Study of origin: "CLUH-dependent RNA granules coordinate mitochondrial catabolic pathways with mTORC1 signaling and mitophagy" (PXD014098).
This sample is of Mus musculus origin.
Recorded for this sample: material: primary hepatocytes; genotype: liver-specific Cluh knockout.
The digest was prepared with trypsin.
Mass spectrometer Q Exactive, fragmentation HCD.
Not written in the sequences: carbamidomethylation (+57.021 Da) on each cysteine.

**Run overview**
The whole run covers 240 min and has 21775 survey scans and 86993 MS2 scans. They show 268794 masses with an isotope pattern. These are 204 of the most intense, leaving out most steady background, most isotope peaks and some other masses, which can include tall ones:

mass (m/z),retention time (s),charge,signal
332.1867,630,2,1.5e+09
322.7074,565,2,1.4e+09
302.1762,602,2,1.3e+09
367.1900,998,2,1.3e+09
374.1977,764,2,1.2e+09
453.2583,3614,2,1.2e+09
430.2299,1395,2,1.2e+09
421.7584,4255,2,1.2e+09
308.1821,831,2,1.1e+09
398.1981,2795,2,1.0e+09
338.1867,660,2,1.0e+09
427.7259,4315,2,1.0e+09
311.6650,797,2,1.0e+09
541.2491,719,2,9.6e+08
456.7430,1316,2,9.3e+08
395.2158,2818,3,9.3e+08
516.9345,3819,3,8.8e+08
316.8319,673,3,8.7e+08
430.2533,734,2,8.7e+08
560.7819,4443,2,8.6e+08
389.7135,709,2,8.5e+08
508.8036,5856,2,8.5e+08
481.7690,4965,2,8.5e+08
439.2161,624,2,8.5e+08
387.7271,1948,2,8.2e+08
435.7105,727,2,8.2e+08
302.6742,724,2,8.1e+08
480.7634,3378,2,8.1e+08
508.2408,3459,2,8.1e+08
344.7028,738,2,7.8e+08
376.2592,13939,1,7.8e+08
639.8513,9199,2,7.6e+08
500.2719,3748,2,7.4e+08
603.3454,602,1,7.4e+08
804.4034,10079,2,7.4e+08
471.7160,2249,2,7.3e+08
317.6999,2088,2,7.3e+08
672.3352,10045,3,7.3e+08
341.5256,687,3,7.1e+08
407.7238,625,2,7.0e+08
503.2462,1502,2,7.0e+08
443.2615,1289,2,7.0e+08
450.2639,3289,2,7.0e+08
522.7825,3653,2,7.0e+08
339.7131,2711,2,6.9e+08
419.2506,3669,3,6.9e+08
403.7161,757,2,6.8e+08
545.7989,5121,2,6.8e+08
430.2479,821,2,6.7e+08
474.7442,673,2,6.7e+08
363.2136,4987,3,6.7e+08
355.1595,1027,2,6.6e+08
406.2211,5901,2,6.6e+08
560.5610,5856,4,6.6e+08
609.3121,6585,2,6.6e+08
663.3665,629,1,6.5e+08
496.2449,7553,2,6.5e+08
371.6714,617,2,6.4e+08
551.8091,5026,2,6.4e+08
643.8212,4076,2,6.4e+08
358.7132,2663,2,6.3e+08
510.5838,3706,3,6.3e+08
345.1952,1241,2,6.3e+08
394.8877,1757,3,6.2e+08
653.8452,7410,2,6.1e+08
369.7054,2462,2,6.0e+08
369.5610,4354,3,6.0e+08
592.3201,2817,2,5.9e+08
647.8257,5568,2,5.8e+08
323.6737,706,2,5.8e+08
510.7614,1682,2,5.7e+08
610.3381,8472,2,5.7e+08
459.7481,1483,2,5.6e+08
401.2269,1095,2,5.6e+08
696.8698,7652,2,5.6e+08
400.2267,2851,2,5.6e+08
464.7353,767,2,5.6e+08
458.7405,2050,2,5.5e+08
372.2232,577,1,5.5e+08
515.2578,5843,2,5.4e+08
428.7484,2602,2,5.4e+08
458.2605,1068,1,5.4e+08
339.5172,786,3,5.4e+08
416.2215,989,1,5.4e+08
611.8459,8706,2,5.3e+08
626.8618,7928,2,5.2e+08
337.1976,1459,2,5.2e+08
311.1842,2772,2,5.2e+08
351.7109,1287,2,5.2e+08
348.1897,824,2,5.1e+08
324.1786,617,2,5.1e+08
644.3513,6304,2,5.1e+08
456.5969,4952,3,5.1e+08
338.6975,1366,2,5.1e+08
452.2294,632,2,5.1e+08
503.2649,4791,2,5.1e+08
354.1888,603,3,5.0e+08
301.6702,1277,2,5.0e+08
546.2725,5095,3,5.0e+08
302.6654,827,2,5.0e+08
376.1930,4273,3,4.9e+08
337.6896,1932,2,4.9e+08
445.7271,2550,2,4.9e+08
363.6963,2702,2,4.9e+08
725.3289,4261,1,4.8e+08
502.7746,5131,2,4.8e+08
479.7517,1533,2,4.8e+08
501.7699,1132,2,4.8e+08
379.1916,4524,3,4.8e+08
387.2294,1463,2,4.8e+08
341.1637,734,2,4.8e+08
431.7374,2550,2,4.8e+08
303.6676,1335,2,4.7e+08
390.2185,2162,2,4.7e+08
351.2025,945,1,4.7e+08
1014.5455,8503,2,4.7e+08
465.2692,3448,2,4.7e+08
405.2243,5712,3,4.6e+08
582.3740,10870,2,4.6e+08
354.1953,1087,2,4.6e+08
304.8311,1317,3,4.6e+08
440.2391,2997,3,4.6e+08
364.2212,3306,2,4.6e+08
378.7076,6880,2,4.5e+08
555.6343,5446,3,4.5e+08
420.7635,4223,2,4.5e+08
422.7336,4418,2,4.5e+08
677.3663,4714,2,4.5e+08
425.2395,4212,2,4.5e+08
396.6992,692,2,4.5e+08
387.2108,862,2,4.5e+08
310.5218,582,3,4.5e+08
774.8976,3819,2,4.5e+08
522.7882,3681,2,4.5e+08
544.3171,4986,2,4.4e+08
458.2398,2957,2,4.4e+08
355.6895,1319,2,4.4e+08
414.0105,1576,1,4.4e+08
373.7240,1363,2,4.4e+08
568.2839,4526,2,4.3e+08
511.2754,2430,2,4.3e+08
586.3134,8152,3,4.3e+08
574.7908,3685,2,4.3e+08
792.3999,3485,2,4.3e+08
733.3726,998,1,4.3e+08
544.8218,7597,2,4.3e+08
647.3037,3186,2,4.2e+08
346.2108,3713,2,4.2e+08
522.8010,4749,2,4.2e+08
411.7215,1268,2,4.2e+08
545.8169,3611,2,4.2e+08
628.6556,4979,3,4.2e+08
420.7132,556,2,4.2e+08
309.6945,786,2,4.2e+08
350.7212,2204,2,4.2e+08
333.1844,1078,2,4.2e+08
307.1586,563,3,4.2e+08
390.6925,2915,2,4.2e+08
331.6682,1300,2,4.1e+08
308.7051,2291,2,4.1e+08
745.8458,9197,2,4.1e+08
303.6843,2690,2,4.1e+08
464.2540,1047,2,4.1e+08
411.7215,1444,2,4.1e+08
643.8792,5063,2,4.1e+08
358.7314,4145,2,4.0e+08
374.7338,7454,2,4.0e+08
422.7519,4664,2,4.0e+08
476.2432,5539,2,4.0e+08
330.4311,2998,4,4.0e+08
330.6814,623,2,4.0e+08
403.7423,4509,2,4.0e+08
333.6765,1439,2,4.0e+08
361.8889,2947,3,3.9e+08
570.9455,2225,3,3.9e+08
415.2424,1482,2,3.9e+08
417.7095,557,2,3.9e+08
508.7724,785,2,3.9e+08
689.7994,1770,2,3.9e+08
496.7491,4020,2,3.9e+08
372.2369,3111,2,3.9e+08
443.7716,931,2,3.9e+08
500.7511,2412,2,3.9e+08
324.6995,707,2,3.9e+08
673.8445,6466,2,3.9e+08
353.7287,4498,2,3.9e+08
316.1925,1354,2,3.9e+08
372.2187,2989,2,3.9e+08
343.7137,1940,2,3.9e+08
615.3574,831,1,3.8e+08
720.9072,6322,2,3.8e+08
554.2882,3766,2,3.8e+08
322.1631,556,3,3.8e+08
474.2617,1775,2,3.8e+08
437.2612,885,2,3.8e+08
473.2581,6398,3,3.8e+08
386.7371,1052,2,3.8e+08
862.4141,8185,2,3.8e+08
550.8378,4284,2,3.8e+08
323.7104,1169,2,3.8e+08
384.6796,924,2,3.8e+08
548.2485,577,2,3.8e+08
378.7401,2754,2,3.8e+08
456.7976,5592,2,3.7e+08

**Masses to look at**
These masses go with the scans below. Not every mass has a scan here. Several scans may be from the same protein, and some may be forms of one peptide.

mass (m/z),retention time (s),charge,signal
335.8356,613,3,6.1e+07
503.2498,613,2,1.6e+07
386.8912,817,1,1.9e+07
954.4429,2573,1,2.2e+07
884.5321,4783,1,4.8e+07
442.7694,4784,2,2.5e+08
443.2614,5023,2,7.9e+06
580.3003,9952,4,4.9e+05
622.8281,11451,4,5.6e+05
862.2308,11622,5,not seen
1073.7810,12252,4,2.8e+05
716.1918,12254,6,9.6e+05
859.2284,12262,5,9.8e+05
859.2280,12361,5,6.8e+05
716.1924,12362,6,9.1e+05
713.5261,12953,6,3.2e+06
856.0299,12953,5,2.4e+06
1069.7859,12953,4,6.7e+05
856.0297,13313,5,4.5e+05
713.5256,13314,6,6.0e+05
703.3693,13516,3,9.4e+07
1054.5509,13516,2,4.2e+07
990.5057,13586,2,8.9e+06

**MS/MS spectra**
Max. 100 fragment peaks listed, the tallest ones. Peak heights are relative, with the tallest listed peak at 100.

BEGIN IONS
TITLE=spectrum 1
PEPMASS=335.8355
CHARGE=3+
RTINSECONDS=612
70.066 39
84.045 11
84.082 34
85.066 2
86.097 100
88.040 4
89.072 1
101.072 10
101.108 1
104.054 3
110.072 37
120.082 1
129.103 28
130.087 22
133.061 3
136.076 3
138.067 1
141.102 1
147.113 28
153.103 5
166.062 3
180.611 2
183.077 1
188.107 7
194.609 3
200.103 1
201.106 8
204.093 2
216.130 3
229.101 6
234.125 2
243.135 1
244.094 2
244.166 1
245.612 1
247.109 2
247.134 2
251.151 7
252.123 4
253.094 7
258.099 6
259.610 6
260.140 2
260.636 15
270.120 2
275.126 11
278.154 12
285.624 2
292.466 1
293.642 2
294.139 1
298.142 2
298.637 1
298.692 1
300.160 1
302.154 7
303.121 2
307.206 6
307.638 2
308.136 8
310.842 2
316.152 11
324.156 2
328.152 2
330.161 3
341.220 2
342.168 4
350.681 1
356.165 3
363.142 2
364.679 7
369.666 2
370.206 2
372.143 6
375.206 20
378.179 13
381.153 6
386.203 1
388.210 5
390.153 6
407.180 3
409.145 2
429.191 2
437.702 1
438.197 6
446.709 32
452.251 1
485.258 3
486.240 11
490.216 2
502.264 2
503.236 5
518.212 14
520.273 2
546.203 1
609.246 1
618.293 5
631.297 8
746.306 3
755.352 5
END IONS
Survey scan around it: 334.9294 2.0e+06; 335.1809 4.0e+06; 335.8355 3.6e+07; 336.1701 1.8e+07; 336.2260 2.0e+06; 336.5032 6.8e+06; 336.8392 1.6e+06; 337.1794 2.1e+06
Ranking:
1. IHHDQPMK | very high, 99%
From: UDP-glucuronosyltransferase 2B17 (Ugt2b17, P17717)
Fragment assignments:
mz,ion
86.097,imm(L/I)
70.066,imm(P)
110.072,imm(H)
84.082,imm(K-NH3)
446.709,y7(2+)
147.113,y1
129.103,y1-H2O
130.087,y1-NH3
375.206,y3
518.212,internal HHDQ
378.179,y6(2+)
278.154,y2
316.152,b5(2+)
275.126,internal HH
84.045,imm(Q-NH3)
486.240,y4-NH3
101.072,imm(Q)
631.297,b5
201.106,internal PM-CO
251.151,b2
364.679,b6(2+)
188.107,y3(2+)
253.094,internal HD
381.153,internal HDQ
390.153,internal HHD
438.197,y7-NH3(2+)
229.101,internal PM
755.352,y6
388.210,b3
503.236,b4
618.293,y5
252.123,b4(2+)
88.040,imm(D)
356.165,b6-NH3(2+)
104.054,imm(M)
194.609,b3(2+)
330.161,precursor-NH3(3+)
485.258,y4-H2O
307.638,b5-NH3(2+)
244.094,internal DQ
369.666,y6-NH3(2+)
298.142,y7(3+)
437.702,y7-H2O(2+)
101.108,imm(K)

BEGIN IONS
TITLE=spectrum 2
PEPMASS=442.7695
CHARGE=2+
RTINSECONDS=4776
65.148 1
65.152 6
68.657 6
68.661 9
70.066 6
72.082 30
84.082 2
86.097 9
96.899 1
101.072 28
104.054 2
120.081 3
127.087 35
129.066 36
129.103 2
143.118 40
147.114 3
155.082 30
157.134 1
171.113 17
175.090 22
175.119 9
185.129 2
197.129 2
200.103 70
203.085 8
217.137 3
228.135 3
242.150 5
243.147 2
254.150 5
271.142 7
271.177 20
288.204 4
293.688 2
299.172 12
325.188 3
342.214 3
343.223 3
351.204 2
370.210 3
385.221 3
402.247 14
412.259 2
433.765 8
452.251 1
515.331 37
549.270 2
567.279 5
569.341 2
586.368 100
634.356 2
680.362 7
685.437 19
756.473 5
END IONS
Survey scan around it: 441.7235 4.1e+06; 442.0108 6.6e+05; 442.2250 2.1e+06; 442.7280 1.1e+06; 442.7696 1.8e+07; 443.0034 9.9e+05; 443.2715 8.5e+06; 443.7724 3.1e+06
Ranking:
1. GAAVALNIR | very high, 99%
From: UDP-glucuronosyltransferase 2B17 (Ugt2b17, P17717)
Fragment assignments:
mz,ion
586.368,y5
200.103,b3
143.118,internal AV-CO
515.331,y4
129.066,b2
72.082,imm(V)
101.072,a2
271.177,y2-NH3
685.437,y6
171.113,internal AV
402.247,y3
299.172,b4
86.097,imm(L/I)
175.119,y1
433.765,precursor-H2O(2+)
756.473,y7
242.150,internal AAV
288.204,y2
343.223,y6(2+)
228.135,internal LN
342.214,a5
385.221,y3-NH3
370.210,b5
569.341,y5-NH3
293.688,y5(2+)
185.129,internal AL
412.259,internal ALNI
157.134,internal AL-CO

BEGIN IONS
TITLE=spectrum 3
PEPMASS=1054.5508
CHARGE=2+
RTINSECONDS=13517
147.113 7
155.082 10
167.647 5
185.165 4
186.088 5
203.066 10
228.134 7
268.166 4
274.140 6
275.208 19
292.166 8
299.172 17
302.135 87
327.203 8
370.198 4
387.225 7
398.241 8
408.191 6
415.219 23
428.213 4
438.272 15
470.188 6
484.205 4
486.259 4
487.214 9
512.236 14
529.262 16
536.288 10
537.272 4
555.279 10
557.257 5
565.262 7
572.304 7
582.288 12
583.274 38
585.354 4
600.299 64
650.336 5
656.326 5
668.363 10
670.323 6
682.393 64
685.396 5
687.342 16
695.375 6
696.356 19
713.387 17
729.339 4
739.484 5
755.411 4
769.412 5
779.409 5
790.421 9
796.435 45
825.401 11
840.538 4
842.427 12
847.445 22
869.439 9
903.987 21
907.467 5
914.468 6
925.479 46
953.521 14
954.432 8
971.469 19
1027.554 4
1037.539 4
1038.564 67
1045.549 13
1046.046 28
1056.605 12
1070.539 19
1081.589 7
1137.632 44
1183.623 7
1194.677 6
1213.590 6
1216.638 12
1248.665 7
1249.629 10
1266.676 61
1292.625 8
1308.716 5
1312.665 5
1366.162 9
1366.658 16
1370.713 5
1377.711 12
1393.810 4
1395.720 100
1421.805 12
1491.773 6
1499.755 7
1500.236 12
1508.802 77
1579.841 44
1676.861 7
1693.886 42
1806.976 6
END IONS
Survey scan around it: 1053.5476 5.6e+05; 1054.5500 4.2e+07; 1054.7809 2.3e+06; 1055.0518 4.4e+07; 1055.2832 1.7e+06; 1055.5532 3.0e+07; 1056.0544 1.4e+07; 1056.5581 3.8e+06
Ranking:
1. SDVLNALEEVIENPFYKK | very high, 99%
From: UDP-glucuronosyltransferase 2B17 (Ugt2b17, P17717)
Fragment assignments:
mz,ion
1395.720,y11
302.135,b3
1508.802,y12
1038.564,y8
682.393,y5
600.299,b6
1266.676,y10
925.479,y7
796.435,y6
1579.841,y13
1137.632,y9
1693.886,y14
583.274,b6-NH3
1046.046,precursor-NH3(2+)
415.219,b4
847.445,y14(2+)
903.987,y15(2+)
275.208,y2
971.469,b9
696.356,b7-NH3
1070.539,b10
299.172,internal LNA
713.387,b7
529.262,b5
438.272,y3
512.236,b5-NH3
953.521,y16(2+)
1045.549,precursor-H2O(2+)
842.427,b8
1377.711,y11-H2O
582.288,b6-H2O
825.401,b8-NH3
536.288,internal PFYK
203.066,b2
790.421,y13(2+)
292.166,internal YK
327.203,internal VLN
398.241,internal VLNA
1676.861,y14-NH3
1248.665,y10-H2O
228.134,internal LN
572.304,a6
147.113,y1
1183.623,b11
387.225,a4
408.191,internal PFY
1491.773,y12-NH3
274.140,a3
1806.976,y15
695.375,b7-H2O
779.409,y6-NH3
1312.665,b12
907.467,y7-H2O
186.088,internal NA
428.213,internal NALE

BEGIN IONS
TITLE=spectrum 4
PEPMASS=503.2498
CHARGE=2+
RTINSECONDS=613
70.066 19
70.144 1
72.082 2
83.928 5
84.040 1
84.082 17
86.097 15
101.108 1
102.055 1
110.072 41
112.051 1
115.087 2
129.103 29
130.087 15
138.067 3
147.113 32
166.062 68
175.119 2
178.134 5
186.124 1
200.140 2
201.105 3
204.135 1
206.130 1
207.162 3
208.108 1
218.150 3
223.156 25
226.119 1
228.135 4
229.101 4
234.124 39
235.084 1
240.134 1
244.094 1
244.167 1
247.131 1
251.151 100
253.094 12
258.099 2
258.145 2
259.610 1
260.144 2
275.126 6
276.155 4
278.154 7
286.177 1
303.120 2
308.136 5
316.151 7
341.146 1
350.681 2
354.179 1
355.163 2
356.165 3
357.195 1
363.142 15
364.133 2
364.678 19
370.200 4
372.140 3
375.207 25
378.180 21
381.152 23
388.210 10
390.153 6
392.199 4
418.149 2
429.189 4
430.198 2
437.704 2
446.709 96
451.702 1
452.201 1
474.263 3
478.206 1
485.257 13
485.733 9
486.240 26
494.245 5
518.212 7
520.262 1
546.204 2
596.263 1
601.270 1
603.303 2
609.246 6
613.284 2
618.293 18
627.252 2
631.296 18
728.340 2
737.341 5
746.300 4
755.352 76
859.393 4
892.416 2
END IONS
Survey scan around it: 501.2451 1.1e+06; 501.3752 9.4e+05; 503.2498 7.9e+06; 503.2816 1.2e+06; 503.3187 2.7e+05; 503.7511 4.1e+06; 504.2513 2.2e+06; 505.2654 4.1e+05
The same neutral mass as scan 1, in a different charge state and at about the same time. Recurring here: that scan's b6(2+), y1, y2, y3, y5, y6, y6(2+) and y7(2+).
Ranking:
1. IHHDQPMK | very high, 99%
From: UDP-glucuronosyltransferase 2B17 (Ugt2b17, P17717)
Fragment assignments:
mz,ion
251.151,b2
446.709,y7(2+)
755.352,y6
110.072,imm(H)
147.113,y1
129.103,y1-H2O
486.240,y4-NH3
375.207,y3
223.156,a2
381.152,internal HDQ
378.180,y6(2+)
364.678,b6(2+)
70.066,imm(P)
631.296,b5
618.293,y5
84.082,imm(K-NH3)
130.087,y1-NH3
86.097,imm(L/I)
485.257,y4-H2O
253.094,internal HD
388.210,b3
518.212,internal HHDQ
316.151,b5(2+)
278.154,y2
390.153,internal HHD
275.126,internal HH
494.245,precursor-H2O(2+)
737.341,y6-H2O
370.200,b3-H2O
859.393,b7
229.101,internal PM
201.105,internal PM-CO
356.165,b6-NH3(2+)
892.416,y7
260.144,y2-H2O
437.704,y7-H2O(2+)
430.198,b7(2+)
603.303,a5
613.284,b5-H2O
244.094,internal DQ
101.108,imm(K)
601.270,y5-NH3
478.206,internal HDQP
357.195,y3-H2O
341.146,internal DQP
226.119,internal QP
247.131,internal HH-CO

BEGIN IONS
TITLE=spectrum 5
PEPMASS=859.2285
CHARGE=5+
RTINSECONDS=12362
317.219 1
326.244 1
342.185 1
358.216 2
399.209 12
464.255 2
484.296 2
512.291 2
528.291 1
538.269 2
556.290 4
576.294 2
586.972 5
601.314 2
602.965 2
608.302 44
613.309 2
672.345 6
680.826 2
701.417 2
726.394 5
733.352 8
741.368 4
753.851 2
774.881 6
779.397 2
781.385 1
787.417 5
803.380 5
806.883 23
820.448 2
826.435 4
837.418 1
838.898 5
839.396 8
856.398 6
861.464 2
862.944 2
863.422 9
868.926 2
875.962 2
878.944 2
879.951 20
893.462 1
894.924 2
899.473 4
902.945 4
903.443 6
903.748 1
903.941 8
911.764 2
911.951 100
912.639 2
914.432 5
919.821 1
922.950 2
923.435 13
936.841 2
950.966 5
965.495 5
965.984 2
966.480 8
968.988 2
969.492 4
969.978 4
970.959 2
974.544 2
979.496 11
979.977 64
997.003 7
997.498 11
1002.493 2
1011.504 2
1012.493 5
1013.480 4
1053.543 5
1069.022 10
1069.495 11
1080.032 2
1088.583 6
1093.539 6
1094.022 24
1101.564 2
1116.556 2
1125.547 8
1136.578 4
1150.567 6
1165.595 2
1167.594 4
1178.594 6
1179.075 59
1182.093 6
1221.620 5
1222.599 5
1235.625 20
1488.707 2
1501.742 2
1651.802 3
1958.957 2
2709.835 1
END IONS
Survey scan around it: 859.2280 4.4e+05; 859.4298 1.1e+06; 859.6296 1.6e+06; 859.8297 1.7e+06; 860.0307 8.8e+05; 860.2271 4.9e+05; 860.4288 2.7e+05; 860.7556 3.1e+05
Ranking:
1. AFVTHGGAN(+0.98)GVYEAIYHGIPMIGIPLFGEQHDNIAHM(+15.99)VAK | very high, 98%
From: UDP-glucuronosyltransferase 2B17 (Ugt2b17, P17717)
Fragment assignments:
mz,ion
911.951,y16(2+)
979.977,b19(2+)
1179.075,b23(2+)
608.302,y16(3+)
1094.022,b21(2+)
806.883,y14(2+)
1235.625,b24(2+)
879.951,y16-CH4SO(2+)
923.435,b18(2+)
399.209,internal GIPM
997.498,y18(2+) isotope
863.422,y15(2+)
733.352,y13(2+)
903.941,y16-NH3(2+) isotope
997.003,y18(2+)
1093.539,b31(3+)
1150.567,b22(2+)
856.398,b9
903.443,y16-NH3(2+)
774.881,y14-CH4SO(2+)
672.345,y6
1012.493,b11
1053.543,y19(2+)
914.432,b18-H2O(2+)
899.473,y8
741.368,b8
556.290,b5
1167.594,y21(2+)
902.945,y16-H2O(2+)
464.255,y4
894.924,b17(2+)
1488.707,b15
512.291,internal PMIGI
601.314,y5
358.216,internal PLF
1958.957,b19
613.309,b6
576.294,y10(2+)
970.959,b19-H2O(2+)
528.291,a5
317.219,y3
342.185,internal IPM

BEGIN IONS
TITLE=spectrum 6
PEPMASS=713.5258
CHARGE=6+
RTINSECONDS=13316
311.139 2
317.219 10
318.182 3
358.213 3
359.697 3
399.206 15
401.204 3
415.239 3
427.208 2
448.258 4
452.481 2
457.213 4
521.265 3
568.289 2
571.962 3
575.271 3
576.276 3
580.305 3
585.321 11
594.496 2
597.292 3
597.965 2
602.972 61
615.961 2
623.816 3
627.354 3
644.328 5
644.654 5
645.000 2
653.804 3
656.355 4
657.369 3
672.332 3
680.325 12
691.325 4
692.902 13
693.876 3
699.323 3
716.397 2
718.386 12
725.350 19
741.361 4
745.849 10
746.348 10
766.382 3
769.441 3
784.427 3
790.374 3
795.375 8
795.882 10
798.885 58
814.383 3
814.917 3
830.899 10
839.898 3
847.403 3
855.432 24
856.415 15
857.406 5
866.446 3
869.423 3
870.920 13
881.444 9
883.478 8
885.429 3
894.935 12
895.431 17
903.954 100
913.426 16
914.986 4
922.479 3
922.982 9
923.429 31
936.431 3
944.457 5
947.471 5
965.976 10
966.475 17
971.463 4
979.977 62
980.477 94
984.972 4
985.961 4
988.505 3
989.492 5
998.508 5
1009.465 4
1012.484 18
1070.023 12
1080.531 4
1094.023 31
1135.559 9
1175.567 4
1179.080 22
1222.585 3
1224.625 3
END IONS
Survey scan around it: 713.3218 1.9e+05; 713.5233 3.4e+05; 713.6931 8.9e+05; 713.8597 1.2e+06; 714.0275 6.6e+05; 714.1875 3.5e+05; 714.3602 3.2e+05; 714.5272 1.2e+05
Compared with scan 5, this peptide measures about 15.99 Da lighter. The peaks in common include scan 5's b8, b11, b17(2+), b18(2+), b19(2+), b21(2+), b23(2+) and y3. Moved by the same mass, divided by the ion's charge: scan 5's y4 to 448.258, y5 to 585.321, y6 to 656.355, y8 to 883.478, y10(2+) to 568.289.
Ranking:
1. AFVTHGGAN(+0.98)GVYEAIYHGIPMIGIPLFGEQHDNIAHMVAK | high, 90%
From: UDP-glucuronosyltransferase 2B17 (Ugt2b17, P17717)
Fragment assignments:
mz,ion
903.954,y16(2+)
980.477,y18-NH3(2+)
979.977,b19(2+)
602.972,y16(3+)
798.885,y14(2+)
1094.023,b21(2+)
923.429,b18(2+)
855.432,y15(2+)
1179.080,b23(2+)
725.350,y13(2+)
1012.484,b11
895.431,y16-NH3(2+)
913.426,b10
399.206,internal GIPM
856.415,b25(3+)
894.935,b17(2+)
585.321,y5
317.219,y3
1135.559,y10
883.478,y8
998.508,y9
448.258,y4
1175.567,b12
457.213,b10(2+)
656.355,y6
741.361,b8
971.463,b19-NH3(2+)
358.213,internal PLF
790.374,y14-NH3(2+)
769.441,y7
885.429,a10
415.239,internal MIGI
672.332,internal PLFGEQ
866.446,y8-NH3
318.182,b3
615.961,b18(3+)
568.289,y10(2+)

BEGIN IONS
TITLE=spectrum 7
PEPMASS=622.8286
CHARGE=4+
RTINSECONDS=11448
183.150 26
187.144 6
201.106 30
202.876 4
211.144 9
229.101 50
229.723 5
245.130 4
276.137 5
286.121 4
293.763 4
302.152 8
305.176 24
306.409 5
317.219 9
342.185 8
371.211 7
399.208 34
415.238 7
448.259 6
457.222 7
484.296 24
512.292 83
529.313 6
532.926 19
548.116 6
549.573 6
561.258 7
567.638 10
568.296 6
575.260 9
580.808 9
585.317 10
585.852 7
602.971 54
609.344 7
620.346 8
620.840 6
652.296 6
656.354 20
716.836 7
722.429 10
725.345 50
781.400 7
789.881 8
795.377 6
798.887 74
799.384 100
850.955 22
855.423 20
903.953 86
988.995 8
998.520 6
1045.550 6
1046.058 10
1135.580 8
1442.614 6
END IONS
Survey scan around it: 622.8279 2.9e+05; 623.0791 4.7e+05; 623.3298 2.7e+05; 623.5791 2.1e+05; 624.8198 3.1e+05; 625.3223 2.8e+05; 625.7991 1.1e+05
Relative to scan 6, this peptide measures about 1787.83 Da lighter. Shared peaks include scan 6's y9, y10, y10(2+), y13(2+), y14(2+), y15(2+), y16(2+) and y16(3+).
Ranking:
1. GIPMIGIPLFGEQHDNIAHMVAK | very high, 99%
From: UDP-glucuronosyltransferase 2B17 (Ugt2b17, P17717)
Fragment assignments:
mz,ion
799.384,y14(2+) isotope
903.953,y16(2+)
512.292,b5
798.887,y14(2+)
602.971,y16(3+)
229.101,internal PM
725.345,y13(2+)
399.208,b4
201.106,internal PM-CO
183.150,internal IP-CO
484.296,a5
855.423,y15(2+)
656.354,y6
532.926,y14(3+)
1046.058,y19(2+) isotope
585.317,y5
317.219,y3
211.144,internal IP
342.185,internal IPM
988.995,y18(2+)
302.152,internal MIG
789.881,y14-H2O(2+)
1135.580,y10
609.344,internal PMIGIP
415.238,internal MIGI
781.400,b22(3+)
371.211,a4
716.836,y13-NH3(2+)
998.520,y9
448.259,y4
1045.550,y19(2+)
568.296,y10(2+)

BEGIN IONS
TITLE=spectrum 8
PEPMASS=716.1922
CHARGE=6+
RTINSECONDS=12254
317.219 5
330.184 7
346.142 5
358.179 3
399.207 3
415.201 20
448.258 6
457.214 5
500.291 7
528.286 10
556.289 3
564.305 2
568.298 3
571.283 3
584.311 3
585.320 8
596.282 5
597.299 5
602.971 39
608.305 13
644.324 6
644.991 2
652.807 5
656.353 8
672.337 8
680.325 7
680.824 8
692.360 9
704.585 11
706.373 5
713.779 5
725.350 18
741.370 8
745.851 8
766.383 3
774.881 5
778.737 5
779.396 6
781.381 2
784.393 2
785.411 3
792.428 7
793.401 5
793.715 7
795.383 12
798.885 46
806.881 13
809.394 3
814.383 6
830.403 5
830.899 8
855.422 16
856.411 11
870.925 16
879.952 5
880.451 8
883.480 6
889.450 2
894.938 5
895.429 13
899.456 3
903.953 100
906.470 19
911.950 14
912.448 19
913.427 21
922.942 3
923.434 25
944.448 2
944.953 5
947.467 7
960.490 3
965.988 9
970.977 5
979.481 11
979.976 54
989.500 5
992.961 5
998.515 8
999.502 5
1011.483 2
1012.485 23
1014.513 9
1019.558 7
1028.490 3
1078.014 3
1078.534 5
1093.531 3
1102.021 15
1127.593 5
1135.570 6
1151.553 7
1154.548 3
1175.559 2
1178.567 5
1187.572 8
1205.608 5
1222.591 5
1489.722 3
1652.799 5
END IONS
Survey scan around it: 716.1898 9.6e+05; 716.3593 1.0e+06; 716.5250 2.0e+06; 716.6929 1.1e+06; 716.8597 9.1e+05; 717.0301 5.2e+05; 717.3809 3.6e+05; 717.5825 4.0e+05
Same neutral mass as scan 5, in a different charge state, but 2 min earlier. A modification may sit on another residue here, which would move the fragments between the two sites. Recurring here: that scan's b5, b8, b9, b11, b17(2+), b18(2+), b19(2+) and y3.
Ranking:
1. AFVTHGGAN(+0.98)GVYEAIYHGIPM(+15.99)IGIPLFGEQHDNIAHMVAK | high, 90%
From: UDP-glucuronosyltransferase 2B17 (Ugt2b17, P17717)
Fragment assignments:
mz,ion
903.953,y16(2+)
979.976,b19(2+)
798.885,y14(2+)
602.971,y16(3+)
923.434,b18(2+)
1012.485,b11
913.427,b10
415.201,internal GIPM(+15.99)
725.350,y13(2+)
855.422,y15(2+)
1102.021,b21(2+)
895.429,y16-NH3(2+)
856.411,b9
528.286,internal PM(+15.99)IGI
672.337,internal PLFGEQ
741.370,b8
585.320,y5
998.515,y9
656.353,y6
883.480,y8
1135.570,y10
448.258,y4
894.938,b17(2+)
1178.567,b23-NH3(2+)
457.214,b10(2+)
778.737,y21(3+)
317.219,y3
970.977,b19-H2O(2+)
652.807,b13(2+)
358.179,internal IPM(+15.99)
556.289,b5
960.490,y17(2+)
568.298,y10(2+)
1028.490,b20(2+)
899.456,b26(3+)
1175.559,b12

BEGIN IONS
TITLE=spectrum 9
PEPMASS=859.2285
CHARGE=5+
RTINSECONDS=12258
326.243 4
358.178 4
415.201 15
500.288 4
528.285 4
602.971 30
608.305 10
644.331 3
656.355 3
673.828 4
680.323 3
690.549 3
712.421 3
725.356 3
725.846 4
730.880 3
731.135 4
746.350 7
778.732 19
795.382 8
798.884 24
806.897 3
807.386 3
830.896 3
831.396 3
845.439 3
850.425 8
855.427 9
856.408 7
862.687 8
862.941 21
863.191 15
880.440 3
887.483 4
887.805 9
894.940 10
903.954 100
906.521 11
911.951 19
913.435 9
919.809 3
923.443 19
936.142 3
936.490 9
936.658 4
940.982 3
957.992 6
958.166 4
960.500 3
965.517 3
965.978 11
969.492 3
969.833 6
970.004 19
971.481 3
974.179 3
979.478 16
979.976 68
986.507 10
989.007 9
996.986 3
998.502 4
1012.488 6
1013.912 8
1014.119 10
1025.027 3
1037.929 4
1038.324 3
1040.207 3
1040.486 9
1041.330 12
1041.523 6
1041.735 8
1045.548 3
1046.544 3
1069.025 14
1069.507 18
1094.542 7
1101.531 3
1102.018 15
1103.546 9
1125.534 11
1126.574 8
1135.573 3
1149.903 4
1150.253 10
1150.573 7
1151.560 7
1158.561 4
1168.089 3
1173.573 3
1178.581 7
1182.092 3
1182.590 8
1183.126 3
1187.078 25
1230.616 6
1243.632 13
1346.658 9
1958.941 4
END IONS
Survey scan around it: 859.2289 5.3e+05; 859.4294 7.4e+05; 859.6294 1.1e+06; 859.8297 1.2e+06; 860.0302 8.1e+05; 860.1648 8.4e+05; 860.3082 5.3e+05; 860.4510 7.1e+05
Same precursor as scan 5, but 2 min earlier. A modification may sit on another residue here, which would move the fragments between the two sites. Shared peaks include scan 5's b11, b18(2+), b19 and b19(2+).
Ranking:
1. AFVTHGGAN(+0.98)GVYEAIYHGIPM(+15.99)IGIPLFGEQHDNIAHMVAK | moderate, 70%
2. AFVTHGGAN(+0.98)GVYEAIYHGIP(+15.99)MIGIPLFGEQHDNIAHMVAK | very low, 10%
From: UDP-glucuronosyltransferase 2B17 (Ugt2b17, P17717), if the peptide is right
Fragment assignments, taking the likeliest candidate:
mz,ion
903.954,y16(2+)
979.976,b19(2+)
602.971,y16(3+)
1187.078,b23(2+)
798.884,y14(2+)
923.443,b18(2+)
778.732,y21(3+)
1102.018,b21(2+)
415.201,internal GIPM(+15.99)
894.940,y16-H2O(2+)
855.427,y15(2+)
989.007,y18(2+)
1012.488,b11
998.502,y9
1958.941,b19
528.285,internal PM(+15.99)IGI
358.178,internal IPM(+15.99)
1158.561,b22(2+)
725.356,y13(2+)
1135.573,y10
1045.548,y19(2+)
960.500,y17(2+)
656.355,y6

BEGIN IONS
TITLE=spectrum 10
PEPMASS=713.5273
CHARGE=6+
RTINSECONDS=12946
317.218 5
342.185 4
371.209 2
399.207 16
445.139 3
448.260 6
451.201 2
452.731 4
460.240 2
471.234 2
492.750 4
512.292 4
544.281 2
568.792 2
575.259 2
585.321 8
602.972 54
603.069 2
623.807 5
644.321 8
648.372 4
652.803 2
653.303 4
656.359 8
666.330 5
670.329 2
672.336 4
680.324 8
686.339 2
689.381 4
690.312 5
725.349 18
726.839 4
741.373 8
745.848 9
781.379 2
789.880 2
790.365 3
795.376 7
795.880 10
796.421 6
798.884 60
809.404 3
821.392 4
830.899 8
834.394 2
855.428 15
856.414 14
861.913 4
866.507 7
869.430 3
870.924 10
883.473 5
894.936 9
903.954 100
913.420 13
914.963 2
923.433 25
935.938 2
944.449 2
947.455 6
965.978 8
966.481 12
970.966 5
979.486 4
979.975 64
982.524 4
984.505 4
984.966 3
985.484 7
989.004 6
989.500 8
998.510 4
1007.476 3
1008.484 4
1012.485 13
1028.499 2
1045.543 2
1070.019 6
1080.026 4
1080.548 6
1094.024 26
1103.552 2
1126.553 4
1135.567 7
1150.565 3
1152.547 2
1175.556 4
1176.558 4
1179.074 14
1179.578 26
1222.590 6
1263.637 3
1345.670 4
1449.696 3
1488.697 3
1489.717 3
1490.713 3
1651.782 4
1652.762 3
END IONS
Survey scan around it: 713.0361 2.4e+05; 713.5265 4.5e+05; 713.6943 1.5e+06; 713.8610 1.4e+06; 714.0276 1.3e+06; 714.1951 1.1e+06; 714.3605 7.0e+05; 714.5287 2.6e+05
Same precursor as scan 6, but 6 min earlier. Recurring here: scan 6's y8, y9, y10, y13(2+), y14(2+), y15(2+), y16(2+) and y16(3+).
Ranking:
1. AFVTHGGAN(+0.98)GVYEAIYHGIPMIGIPLFGEQHDNIAHMVAK | high, 95%
From: UDP-glucuronosyltransferase 2B17 (Ugt2b17, P17717)
Fragment assignments:
mz,ion
903.954,y16(2+)
979.975,b19(2+)
798.884,y14(2+)
602.972,y16(3+)
1179.578,b23(2+) isotope
1094.024,b21(2+)
923.433,b18(2+)
725.349,y13(2+)
399.207,internal GIPM
855.428,y15(2+)
1179.074,b23(2+)
1012.485,b11
913.420,b10
656.359,y6
585.321,y5
989.500,y18(2+) isotope
741.373,b8
1135.567,y10
448.260,y4
989.004,y18(2+)
883.473,y8
317.218,y3
970.966,b19-H2O(2+)
623.807,y11-NH3(2+)
998.510,y9
512.292,internal PMIGI
1651.782,b16
672.336,internal PLFGEQ
342.185,internal IPM
1176.558,b12 isotope
1175.556,b12
790.365,y14-NH3(2+)
1449.696,y13
1263.637,y11
1150.565,b22(2+)
1488.697,b15
1045.543,y19(2+)
652.803,b13(2+)
1028.499,b20(2+)
789.880,y14-H2O(2+)
471.234,internal IYHG
670.329,b7
544.281,internal PLFGE

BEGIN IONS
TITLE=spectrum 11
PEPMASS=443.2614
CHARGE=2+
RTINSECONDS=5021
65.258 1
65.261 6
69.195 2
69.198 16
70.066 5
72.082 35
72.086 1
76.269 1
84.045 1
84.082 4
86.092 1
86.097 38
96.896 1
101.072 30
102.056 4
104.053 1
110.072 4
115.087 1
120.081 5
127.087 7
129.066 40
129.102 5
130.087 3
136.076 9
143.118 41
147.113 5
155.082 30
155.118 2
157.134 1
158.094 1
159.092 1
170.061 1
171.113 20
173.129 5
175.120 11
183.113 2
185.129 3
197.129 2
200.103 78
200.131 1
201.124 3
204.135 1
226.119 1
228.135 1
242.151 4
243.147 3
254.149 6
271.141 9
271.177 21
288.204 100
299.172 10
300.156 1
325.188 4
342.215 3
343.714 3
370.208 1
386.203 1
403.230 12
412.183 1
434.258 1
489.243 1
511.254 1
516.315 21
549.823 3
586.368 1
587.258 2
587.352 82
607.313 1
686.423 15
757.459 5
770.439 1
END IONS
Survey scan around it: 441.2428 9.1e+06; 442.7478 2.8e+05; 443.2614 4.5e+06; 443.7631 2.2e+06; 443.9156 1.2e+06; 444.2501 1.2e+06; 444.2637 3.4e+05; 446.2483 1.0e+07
Compared with scan 2, the neutral mass is about 0.98 Da heavier. Recurring here: that scan's b2, b3, b4, b5, y1 and y2. Moved by the same mass, divided by the ion's charge: that scan's y3 to 403.230, y4 to 516.315, y5 to 587.352, y6 to 686.423, y6(2+) to 343.714.
Ranking:
1. GAAVALN(+0.98)IR | very high, 99%
From: UDP-glucuronosyltransferase 2B17 (Ugt2b17, P17717)
Fragment assignments:
mz,ion
288.204,y2
587.352,y5
200.103,b3
143.118,internal AV-CO
129.066,b2
86.097,imm(L/I)
72.082,imm(V)
101.072,a2
271.177,y2-NH3
516.315,y4
171.113,internal AV
686.423,y6
403.230,y3
175.120,y1
299.172,b4
757.459,y7
242.151,internal AAV
342.215,a5
343.714,y6(2+)
185.129,internal AL
370.208,b5
300.156,internal ALN(+0.98)
434.258,precursor-H2O(2+)
386.203,y3-NH3
158.094,y1-NH3
157.134,internal AL-CO

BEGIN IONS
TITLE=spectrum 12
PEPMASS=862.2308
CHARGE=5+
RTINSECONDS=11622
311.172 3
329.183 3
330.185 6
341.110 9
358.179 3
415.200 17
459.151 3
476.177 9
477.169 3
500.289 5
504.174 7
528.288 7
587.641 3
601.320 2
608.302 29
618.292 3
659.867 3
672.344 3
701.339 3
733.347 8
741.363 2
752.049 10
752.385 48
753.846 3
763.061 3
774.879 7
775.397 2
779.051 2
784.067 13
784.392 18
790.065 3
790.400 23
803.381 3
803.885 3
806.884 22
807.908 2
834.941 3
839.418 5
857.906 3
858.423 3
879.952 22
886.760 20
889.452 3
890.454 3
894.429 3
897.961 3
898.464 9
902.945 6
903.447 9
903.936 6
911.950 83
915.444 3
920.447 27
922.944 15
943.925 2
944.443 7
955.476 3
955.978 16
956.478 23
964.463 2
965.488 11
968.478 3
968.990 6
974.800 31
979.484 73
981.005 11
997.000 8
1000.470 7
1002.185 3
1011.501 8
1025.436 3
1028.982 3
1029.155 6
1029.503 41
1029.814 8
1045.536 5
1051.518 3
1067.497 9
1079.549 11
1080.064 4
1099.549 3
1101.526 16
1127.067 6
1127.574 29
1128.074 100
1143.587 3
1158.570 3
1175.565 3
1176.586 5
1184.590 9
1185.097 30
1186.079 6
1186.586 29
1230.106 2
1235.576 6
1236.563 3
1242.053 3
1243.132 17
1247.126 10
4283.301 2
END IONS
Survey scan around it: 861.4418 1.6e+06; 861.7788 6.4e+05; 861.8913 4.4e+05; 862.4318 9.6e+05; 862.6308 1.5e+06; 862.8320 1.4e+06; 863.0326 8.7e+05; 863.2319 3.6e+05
Relative to scan 5, this peptide measures about 15.01 Da heavier. The peaks in common include that scan's b8, y5, y6, y13(2+), y14(2+), y16(2+), y16(3+) and y18(2+). Shifted by that mass, divided by the ion's charge: that scan's b21(2+) to 1101.526, b23(2+) to 1186.586, b24(2+) to 1243.132.
Ranking:
1. AFVTHGGANGVYEAIYHGIPM(+15.99)IGIPLFGEQHDNIAHM(+15.99)VAK | high, 90%
From: UDP-glucuronosyltransferase 2B17 (Ugt2b17, P17717)
Fragment assignments:
mz,ion
911.950,y16(2+)
979.484,b19(2+)
1186.586,b23(2+)
608.302,y16(3+)
879.952,y16-CH4SO(2+)
806.884,y14(2+)
1243.132,b24(2+)
415.200,internal GIPM(+15.99)
1101.526,b21(2+)
922.944,b18(2+)
784.067,y21(3+)
903.447,y16-NH3(2+)
1011.501,b11
997.000,y18(2+)
733.347,y13(2+)
528.288,internal PM(+15.99)IGI
774.879,y14-CH4SO(2+)
1127.067,y20(2+)
902.945,y16-H2O(2+)
968.478,y17(2+)
894.429,b17(2+)
1099.549,y29(3+)
358.179,internal IPM(+15.99)
672.344,y6
1002.185,y27(3+)
601.320,y5
741.363,b8

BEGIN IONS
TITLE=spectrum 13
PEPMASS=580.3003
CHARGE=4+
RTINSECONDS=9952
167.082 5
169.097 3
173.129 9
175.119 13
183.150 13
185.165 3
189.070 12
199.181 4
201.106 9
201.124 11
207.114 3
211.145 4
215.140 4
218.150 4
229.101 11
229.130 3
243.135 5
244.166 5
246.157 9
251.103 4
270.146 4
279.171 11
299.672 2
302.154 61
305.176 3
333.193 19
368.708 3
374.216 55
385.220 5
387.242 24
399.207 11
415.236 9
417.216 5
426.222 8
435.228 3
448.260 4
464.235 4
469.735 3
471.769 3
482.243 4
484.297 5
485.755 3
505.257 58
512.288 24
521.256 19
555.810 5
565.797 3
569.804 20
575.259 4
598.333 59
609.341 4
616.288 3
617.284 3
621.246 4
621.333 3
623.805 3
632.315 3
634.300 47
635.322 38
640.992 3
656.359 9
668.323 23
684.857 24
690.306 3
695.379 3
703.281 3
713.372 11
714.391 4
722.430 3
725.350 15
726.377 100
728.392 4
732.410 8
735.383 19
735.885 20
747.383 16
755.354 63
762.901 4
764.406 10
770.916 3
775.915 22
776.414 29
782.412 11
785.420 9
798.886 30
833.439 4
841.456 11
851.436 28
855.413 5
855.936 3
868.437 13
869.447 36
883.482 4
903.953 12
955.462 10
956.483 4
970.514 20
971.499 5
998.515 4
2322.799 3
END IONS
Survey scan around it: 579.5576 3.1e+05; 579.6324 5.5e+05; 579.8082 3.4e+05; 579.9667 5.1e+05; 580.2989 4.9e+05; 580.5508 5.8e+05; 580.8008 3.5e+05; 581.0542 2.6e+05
Relative to scan 7, the neutral mass is about 170.11 Da lighter. Shared peaks include scan 7's y4, y6, y9, y13(2+), y14(2+), y15(2+) and y16(2+). Shifted by that mass: scan 7's b4 to 229.101 (b2 here).
Ranking:
1. PMIGIPLFGEQHDNIAHMVAK | high, 90%
From: UDP-glucuronosyltransferase 2B17 (Ugt2b17, P17717)
Fragment assignments:
mz,ion
798.886,y14(2+)
512.288,b5
725.350,y13(2+)
903.953,y16(2+)
399.207,b4
229.101,b2
201.124,y2-NH3
201.106,a2
656.359,y6
484.297,a5
855.413,y15(2+)
385.220,y7(2+)
609.341,b6
883.482,y8
448.260,y4
218.150,y2
998.515,y9
623.805,y11-NH3(2+)
722.430,b7
632.315,y11(2+)

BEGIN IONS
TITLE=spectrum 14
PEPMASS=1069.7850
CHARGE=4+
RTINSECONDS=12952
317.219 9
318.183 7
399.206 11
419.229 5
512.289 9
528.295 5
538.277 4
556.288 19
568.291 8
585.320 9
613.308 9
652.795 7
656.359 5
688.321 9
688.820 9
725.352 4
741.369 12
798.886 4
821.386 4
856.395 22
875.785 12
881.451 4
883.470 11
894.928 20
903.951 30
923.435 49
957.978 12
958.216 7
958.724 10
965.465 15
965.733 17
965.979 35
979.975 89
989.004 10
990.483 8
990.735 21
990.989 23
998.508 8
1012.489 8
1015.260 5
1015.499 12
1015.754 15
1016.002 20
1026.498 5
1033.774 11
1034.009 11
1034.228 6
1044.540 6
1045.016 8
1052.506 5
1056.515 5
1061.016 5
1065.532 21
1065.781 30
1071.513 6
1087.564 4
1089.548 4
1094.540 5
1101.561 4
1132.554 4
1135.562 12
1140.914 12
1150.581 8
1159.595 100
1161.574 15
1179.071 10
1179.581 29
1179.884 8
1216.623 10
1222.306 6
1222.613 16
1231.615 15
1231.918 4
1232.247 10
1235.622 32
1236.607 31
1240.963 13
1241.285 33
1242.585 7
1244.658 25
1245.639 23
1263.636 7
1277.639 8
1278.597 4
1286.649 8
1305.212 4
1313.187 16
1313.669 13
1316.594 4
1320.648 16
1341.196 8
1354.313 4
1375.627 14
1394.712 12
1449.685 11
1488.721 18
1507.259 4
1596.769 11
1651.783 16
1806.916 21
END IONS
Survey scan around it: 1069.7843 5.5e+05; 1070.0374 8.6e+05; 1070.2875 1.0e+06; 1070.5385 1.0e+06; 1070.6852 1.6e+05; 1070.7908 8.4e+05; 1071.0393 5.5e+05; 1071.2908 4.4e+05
The same neutral mass as scan 6, in a different charge state, but 6 min earlier. Recurring here: that scan's y6, y8, y9, y10, y10(2+), y13(2+), y14(2+) and y16(2+).
Ranking:
1. AFVTHGGAN(+0.98)GVYEAIYHGIPMIGIPLFGEQHDNIAHMVAK | very high, 99%
From: UDP-glucuronosyltransferase 2B17 (Ugt2b17, P17717)
Fragment assignments:
mz,ion
1159.595,y21(2+)
979.975,b19(2+)
923.435,b18(2+)
1235.622,b24(2+)
903.951,y16(2+)
1065.781,precursor-NH3(4+) isotope
1244.658,y23(2+)
1245.639,y11-H2O
856.395,b9
1806.916,y16
1065.532,precursor-NH3(4+)
894.928,b17(2+)
556.288,b5
1488.721,b15
1313.187,y24(2+)
1320.648,b37(3+)
1651.783,b16
1375.627,b14
1240.963,y35(3+)
1140.914,y31(3+)
1394.712,y25(2+)
875.785,y24(3+)
741.369,b8
1135.562,y10
399.206,internal GIPM
883.470,y8
1596.769,y14
1449.685,y13
989.004,y18(2+)
1179.071,b23(2+)
688.820,b14(2+) isotope
512.289,internal PMIGI
585.320,y5
613.308,b6
317.219,y3
688.321,b14(2+)
1286.649,y36(3+)
998.508,y9
568.291,y10(2+)
1150.581,b22(2+)
1012.489,b11
1263.636,y11
318.183,b3
652.795,b13(2+)
419.229,b4
528.295,a5
656.359,y6
1015.260,y38(4+)
538.277,b5-H2O
1507.259,b29(2+)
725.352,y13(2+)
798.886,y14(2+)

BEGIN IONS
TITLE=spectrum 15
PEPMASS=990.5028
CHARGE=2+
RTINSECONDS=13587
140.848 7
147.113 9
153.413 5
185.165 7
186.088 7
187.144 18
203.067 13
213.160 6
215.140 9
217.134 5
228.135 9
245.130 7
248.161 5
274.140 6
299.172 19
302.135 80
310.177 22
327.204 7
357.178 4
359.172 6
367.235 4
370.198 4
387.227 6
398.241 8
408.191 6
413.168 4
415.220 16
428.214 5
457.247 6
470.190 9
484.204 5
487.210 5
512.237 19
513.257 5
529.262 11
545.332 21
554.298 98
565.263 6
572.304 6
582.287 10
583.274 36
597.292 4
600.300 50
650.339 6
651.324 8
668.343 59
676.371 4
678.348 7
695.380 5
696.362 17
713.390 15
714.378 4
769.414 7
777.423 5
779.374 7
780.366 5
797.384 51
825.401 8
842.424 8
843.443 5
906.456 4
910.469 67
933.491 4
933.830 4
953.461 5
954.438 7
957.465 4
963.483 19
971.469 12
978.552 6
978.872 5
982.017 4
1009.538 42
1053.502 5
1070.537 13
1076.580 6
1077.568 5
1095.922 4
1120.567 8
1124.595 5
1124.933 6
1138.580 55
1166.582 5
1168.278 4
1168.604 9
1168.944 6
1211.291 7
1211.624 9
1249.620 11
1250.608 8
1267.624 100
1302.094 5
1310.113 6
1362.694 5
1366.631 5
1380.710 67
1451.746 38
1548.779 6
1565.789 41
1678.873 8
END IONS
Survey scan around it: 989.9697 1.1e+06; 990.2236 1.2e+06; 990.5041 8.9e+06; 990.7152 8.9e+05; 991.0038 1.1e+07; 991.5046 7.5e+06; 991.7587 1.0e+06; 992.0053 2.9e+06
Compared with scan 3, this peptide measures about 128.10 Da lighter. Recurring here: scan 3's b4, b5, b6, b7, b8, b9, b10 and y1. Shifted by that mass: that scan's y3 to 310.177 (y2 here), y5 to 554.298 (y4 here), y6 to 668.343 (y5 here), y7 to 797.384 (y6 here), y8 to 910.469 (y7 here).
Ranking:
1. SDVLNALEEVIENPFYK | very high, 99%
From: UDP-glucuronosyltransferase 2B17 (Ugt2b17, P17717)
Fragment assignments:
mz,ion
1267.624,y10
554.298,y4
302.135,b3
910.469,y7
1380.710,y11
668.343,y5
1138.580,y9
797.384,y6
600.300,b6
1009.538,y8
1565.789,y13
1451.746,y12
583.274,b6-NH3
310.177,y2
299.172,internal LNA
512.237,b5-NH3
696.362,b7-NH3
415.220,b4
713.390,b7
203.067,b2
1070.537,b10
971.469,b9
529.262,b5
1249.620,y10-H2O
582.287,b6-H2O
228.135,internal LN
147.113,y1
842.424,b8
1678.873,y14
398.241,internal VLNA
1120.567,y9-H2O
825.401,b8-NH3
1250.608,y10-NH3
954.438,b9-NH3
327.204,internal VLN
185.165,internal VL-CO
186.088,internal NA
779.374,y6-H2O
245.130,internal PF
387.227,a4
408.191,internal PFY
359.172,internal NPF
572.304,a6
213.160,internal VL
457.247,y3
274.140,a3
428.214,internal NALE
217.134,internal PF-CO
695.380,b7-H2O
953.461,b9-H2O
1362.694,y11-H2O
357.178,internal IEN

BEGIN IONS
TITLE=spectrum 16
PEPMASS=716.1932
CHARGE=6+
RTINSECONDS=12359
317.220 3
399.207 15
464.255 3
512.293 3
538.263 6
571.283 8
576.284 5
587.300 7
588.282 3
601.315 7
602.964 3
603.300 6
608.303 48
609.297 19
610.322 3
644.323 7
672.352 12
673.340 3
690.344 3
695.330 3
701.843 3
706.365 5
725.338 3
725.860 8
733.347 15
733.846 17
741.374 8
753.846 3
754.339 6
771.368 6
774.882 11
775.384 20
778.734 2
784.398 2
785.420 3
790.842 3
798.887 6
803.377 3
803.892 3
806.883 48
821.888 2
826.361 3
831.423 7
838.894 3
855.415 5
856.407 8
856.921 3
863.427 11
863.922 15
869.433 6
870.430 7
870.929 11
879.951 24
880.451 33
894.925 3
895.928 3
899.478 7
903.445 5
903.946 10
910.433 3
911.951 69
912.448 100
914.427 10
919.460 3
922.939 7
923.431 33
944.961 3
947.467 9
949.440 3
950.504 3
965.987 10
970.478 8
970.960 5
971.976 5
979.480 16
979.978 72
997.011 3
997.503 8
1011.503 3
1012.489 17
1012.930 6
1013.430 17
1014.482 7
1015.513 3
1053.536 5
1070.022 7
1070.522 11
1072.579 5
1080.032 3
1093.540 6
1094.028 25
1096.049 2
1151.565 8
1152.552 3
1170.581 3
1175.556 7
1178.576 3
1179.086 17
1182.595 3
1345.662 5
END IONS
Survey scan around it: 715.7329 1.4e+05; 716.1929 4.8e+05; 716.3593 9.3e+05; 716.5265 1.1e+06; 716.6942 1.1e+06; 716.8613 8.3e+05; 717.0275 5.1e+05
The same precursor as scan 8, but 2 min later. A modification may sit on another residue here, which would move the fragments between the two sites. Recurring here: that scan's b9, b11, b12, b17(2+), b18(2+), b19(2+), y3 and y21(3+).
Ranking:
1. AFVTHGGAN(+0.98)GVYEAIYHGIPMIGIPLFGEQHDNIAHM(+15.99)VAK | moderate, 75%
From: UDP-glucuronosyltransferase 2B17 (Ugt2b17, P17717), if the peptide is right
Fragment assignments:
mz,ion
912.448,y16(2+) isotope
979.978,b19(2+)
911.951,y16(2+)
806.883,y14(2+)
608.303,y16(3+)
923.431,b18(2+)
880.451,y16-CH4SO(2+) isotope
1094.028,b21(2+)
879.951,y16-CH4SO(2+)
775.384,y14-CH4SO(2+) isotope
1179.086,b23(2+)
733.846,y13(2+) isotope
1012.489,b11
399.207,internal GIPM
733.347,y13(2+)
863.922,y15(2+) isotope
672.352,y6
863.427,y15(2+)
774.882,y14-CH4SO(2+)
914.427,b18-H2O(2+)
903.946,y16-NH3(2+) isotope
1151.565,y10
856.407,b9
741.374,b8
1175.556,b12
831.423,y15-CH4SO(2+)
899.478,y8
601.315,y5
538.263,y14(3+)
1093.540,b31(3+)
576.284,y10(2+)
970.960,b19-H2O(2+)
903.445,y16-NH3(2+)
1053.536,y19(2+)
464.255,y4
512.293,internal PMIGI
1170.581,b23-NH3(2+)
588.282,b12(2+)
950.504,y9-CH4SO
997.011,y18(2+)
894.925,b17(2+)
317.220,y3
778.734,y21(3+)

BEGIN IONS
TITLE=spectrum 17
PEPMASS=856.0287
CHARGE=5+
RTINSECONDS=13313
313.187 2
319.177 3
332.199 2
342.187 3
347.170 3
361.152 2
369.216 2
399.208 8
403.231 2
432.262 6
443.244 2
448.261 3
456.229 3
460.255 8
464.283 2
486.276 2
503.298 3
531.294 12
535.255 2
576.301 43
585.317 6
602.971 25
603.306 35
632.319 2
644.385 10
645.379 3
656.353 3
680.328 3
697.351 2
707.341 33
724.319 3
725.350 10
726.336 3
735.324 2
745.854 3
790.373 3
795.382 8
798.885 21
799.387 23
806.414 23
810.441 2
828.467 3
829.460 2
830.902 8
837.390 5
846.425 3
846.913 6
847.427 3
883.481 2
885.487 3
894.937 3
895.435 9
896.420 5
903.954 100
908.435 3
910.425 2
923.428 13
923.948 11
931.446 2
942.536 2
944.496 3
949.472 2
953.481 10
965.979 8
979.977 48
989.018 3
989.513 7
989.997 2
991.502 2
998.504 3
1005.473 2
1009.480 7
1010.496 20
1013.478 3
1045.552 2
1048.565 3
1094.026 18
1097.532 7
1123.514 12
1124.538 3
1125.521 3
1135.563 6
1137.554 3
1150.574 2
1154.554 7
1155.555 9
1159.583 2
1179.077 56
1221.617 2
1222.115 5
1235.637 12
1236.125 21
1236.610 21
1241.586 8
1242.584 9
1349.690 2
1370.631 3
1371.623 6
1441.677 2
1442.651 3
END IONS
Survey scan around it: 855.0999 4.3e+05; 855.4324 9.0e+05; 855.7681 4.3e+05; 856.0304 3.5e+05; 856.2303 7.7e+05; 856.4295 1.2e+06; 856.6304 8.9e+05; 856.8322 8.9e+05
The same neutral mass as scan 14, at another charge, but 6 min later. Shared peaks include that scan's y8, y9, y10, y13(2+), y14(2+), y16(2+), y18(2+) and y21(2+).
Ranking:
1. AFVTHGGAN(+0.98)GVYEAIYHGIPMIGIPLFGEQHDNIAHMVAK | moderate, 65%
From: UDP-glucuronosyltransferase 2B17 (Ugt2b17, P17717), if the peptide is right
Fragment assignments:
mz,ion
903.954,y16(2+)
1179.077,b23(2+)
979.977,b19(2+)
603.306,y16(3+) isotope
602.971,y16(3+)
799.387,y14(2+) isotope
798.885,y14(2+)
1236.125,y23-NH3(2+)
1094.026,b21(2+)
923.428,b18(2+)
1235.637,b24(2+)
725.350,y13(2+)
895.435,y16-NH3(2+)
399.208,internal GIPM
989.513,y18(2+) isotope
585.317,y5
846.913,y15-NH3(2+)
1135.563,y10
790.373,y14-NH3(2+)
656.353,y6
998.504,y9
989.018,y18(2+)
894.937,b17(2+)
448.261,y4
342.187,internal IPM
846.425,y15-H2O(2+)
1159.583,y21(2+)
883.481,y8
1045.552,y19(2+)
632.319,y11(2+)
1150.574,b22(2+)
991.502,y27(3+)

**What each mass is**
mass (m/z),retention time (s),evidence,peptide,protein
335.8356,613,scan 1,IHHDQPMK,Ugt2b17
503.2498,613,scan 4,IHHDQPMK,Ugt2b17
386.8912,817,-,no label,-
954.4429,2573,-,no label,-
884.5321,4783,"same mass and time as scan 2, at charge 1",GAAVALNIR,Ugt2b17
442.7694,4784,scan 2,GAAVALNIR,Ugt2b17
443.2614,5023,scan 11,GAAVALN(+0.98)IR,Ugt2b17
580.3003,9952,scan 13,PMIGIPLFGEQHDNIAHMVAK,Ugt2b17
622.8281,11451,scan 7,GIPMIGIPLFGEQHDNIAHMVAK,Ugt2b17
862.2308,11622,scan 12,AFVTHGGANGVYEAIYHGIPM(+15.99)IGIPLFGEQHDNIAHM(+15.99)VAK,Ugt2b17
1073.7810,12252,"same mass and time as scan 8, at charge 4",AFVTHGGAN(+0.98)GVYEAIYHGIPM(+15.99)IGIPLFGEQHDNIAHMVAK,Ugt2b17
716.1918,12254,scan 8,AFVTHGGAN(+0.98)GVYEAIYHGIPM(+15.99)IGIPLFGEQHDNIAHMVAK,Ugt2b17
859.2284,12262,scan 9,AFVTHGGAN(+0.98)GVYEAIYHGIPM(+15.99)IGIPLFGEQHDNIAHMVAK (uncertain),"Ugt2b17, if the peptide is right"
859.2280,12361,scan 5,AFVTHGGAN(+0.98)GVYEAIYHGIPMIGIPLFGEQHDNIAHM(+15.99)VAK,Ugt2b17
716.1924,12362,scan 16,AFVTHGGAN(+0.98)GVYEAIYHGIPMIGIPLFGEQHDNIAHM(+15.99)VAK (uncertain),"Ugt2b17, if the peptide is right"
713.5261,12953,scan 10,AFVTHGGAN(+0.98)GVYEAIYHGIPMIGIPLFGEQHDNIAHMVAK,Ugt2b17
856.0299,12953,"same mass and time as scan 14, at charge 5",AFVTHGGAN(+0.98)GVYEAIYHGIPMIGIPLFGEQHDNIAHMVAK,Ugt2b17
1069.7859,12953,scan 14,AFVTHGGAN(+0.98)GVYEAIYHGIPMIGIPLFGEQHDNIAHMVAK,Ugt2b17
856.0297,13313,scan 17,AFVTHGGAN(+0.98)GVYEAIYHGIPMIGIPLFGEQHDNIAHMVAK (uncertain),"Ugt2b17, if the peptide is right"
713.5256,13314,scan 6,AFVTHGGAN(+0.98)GVYEAIYHGIPMIGIPLFGEQHDNIAHMVAK,Ugt2b17
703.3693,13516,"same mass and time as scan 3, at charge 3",SDVLNALEEVIENPFYKK,Ugt2b17
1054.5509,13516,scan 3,SDVLNALEEVIENPFYKK,Ugt2b17
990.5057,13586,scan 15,SDVLNALEEVIENPFYK,Ugt2b17

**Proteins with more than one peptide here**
- Scans 1, 2, 3, 4, 5, 6, 7, 8, 10, 11, 12, 13, 14 and 15: 7 peptides of UDP-glucuronosyltransferase 2B17 (Ugt2b17, P17717). These scans cover residues 371-419, 424-441 and 449-456 of its 530 residues. Scans 9, 16 and 17 may belong here too.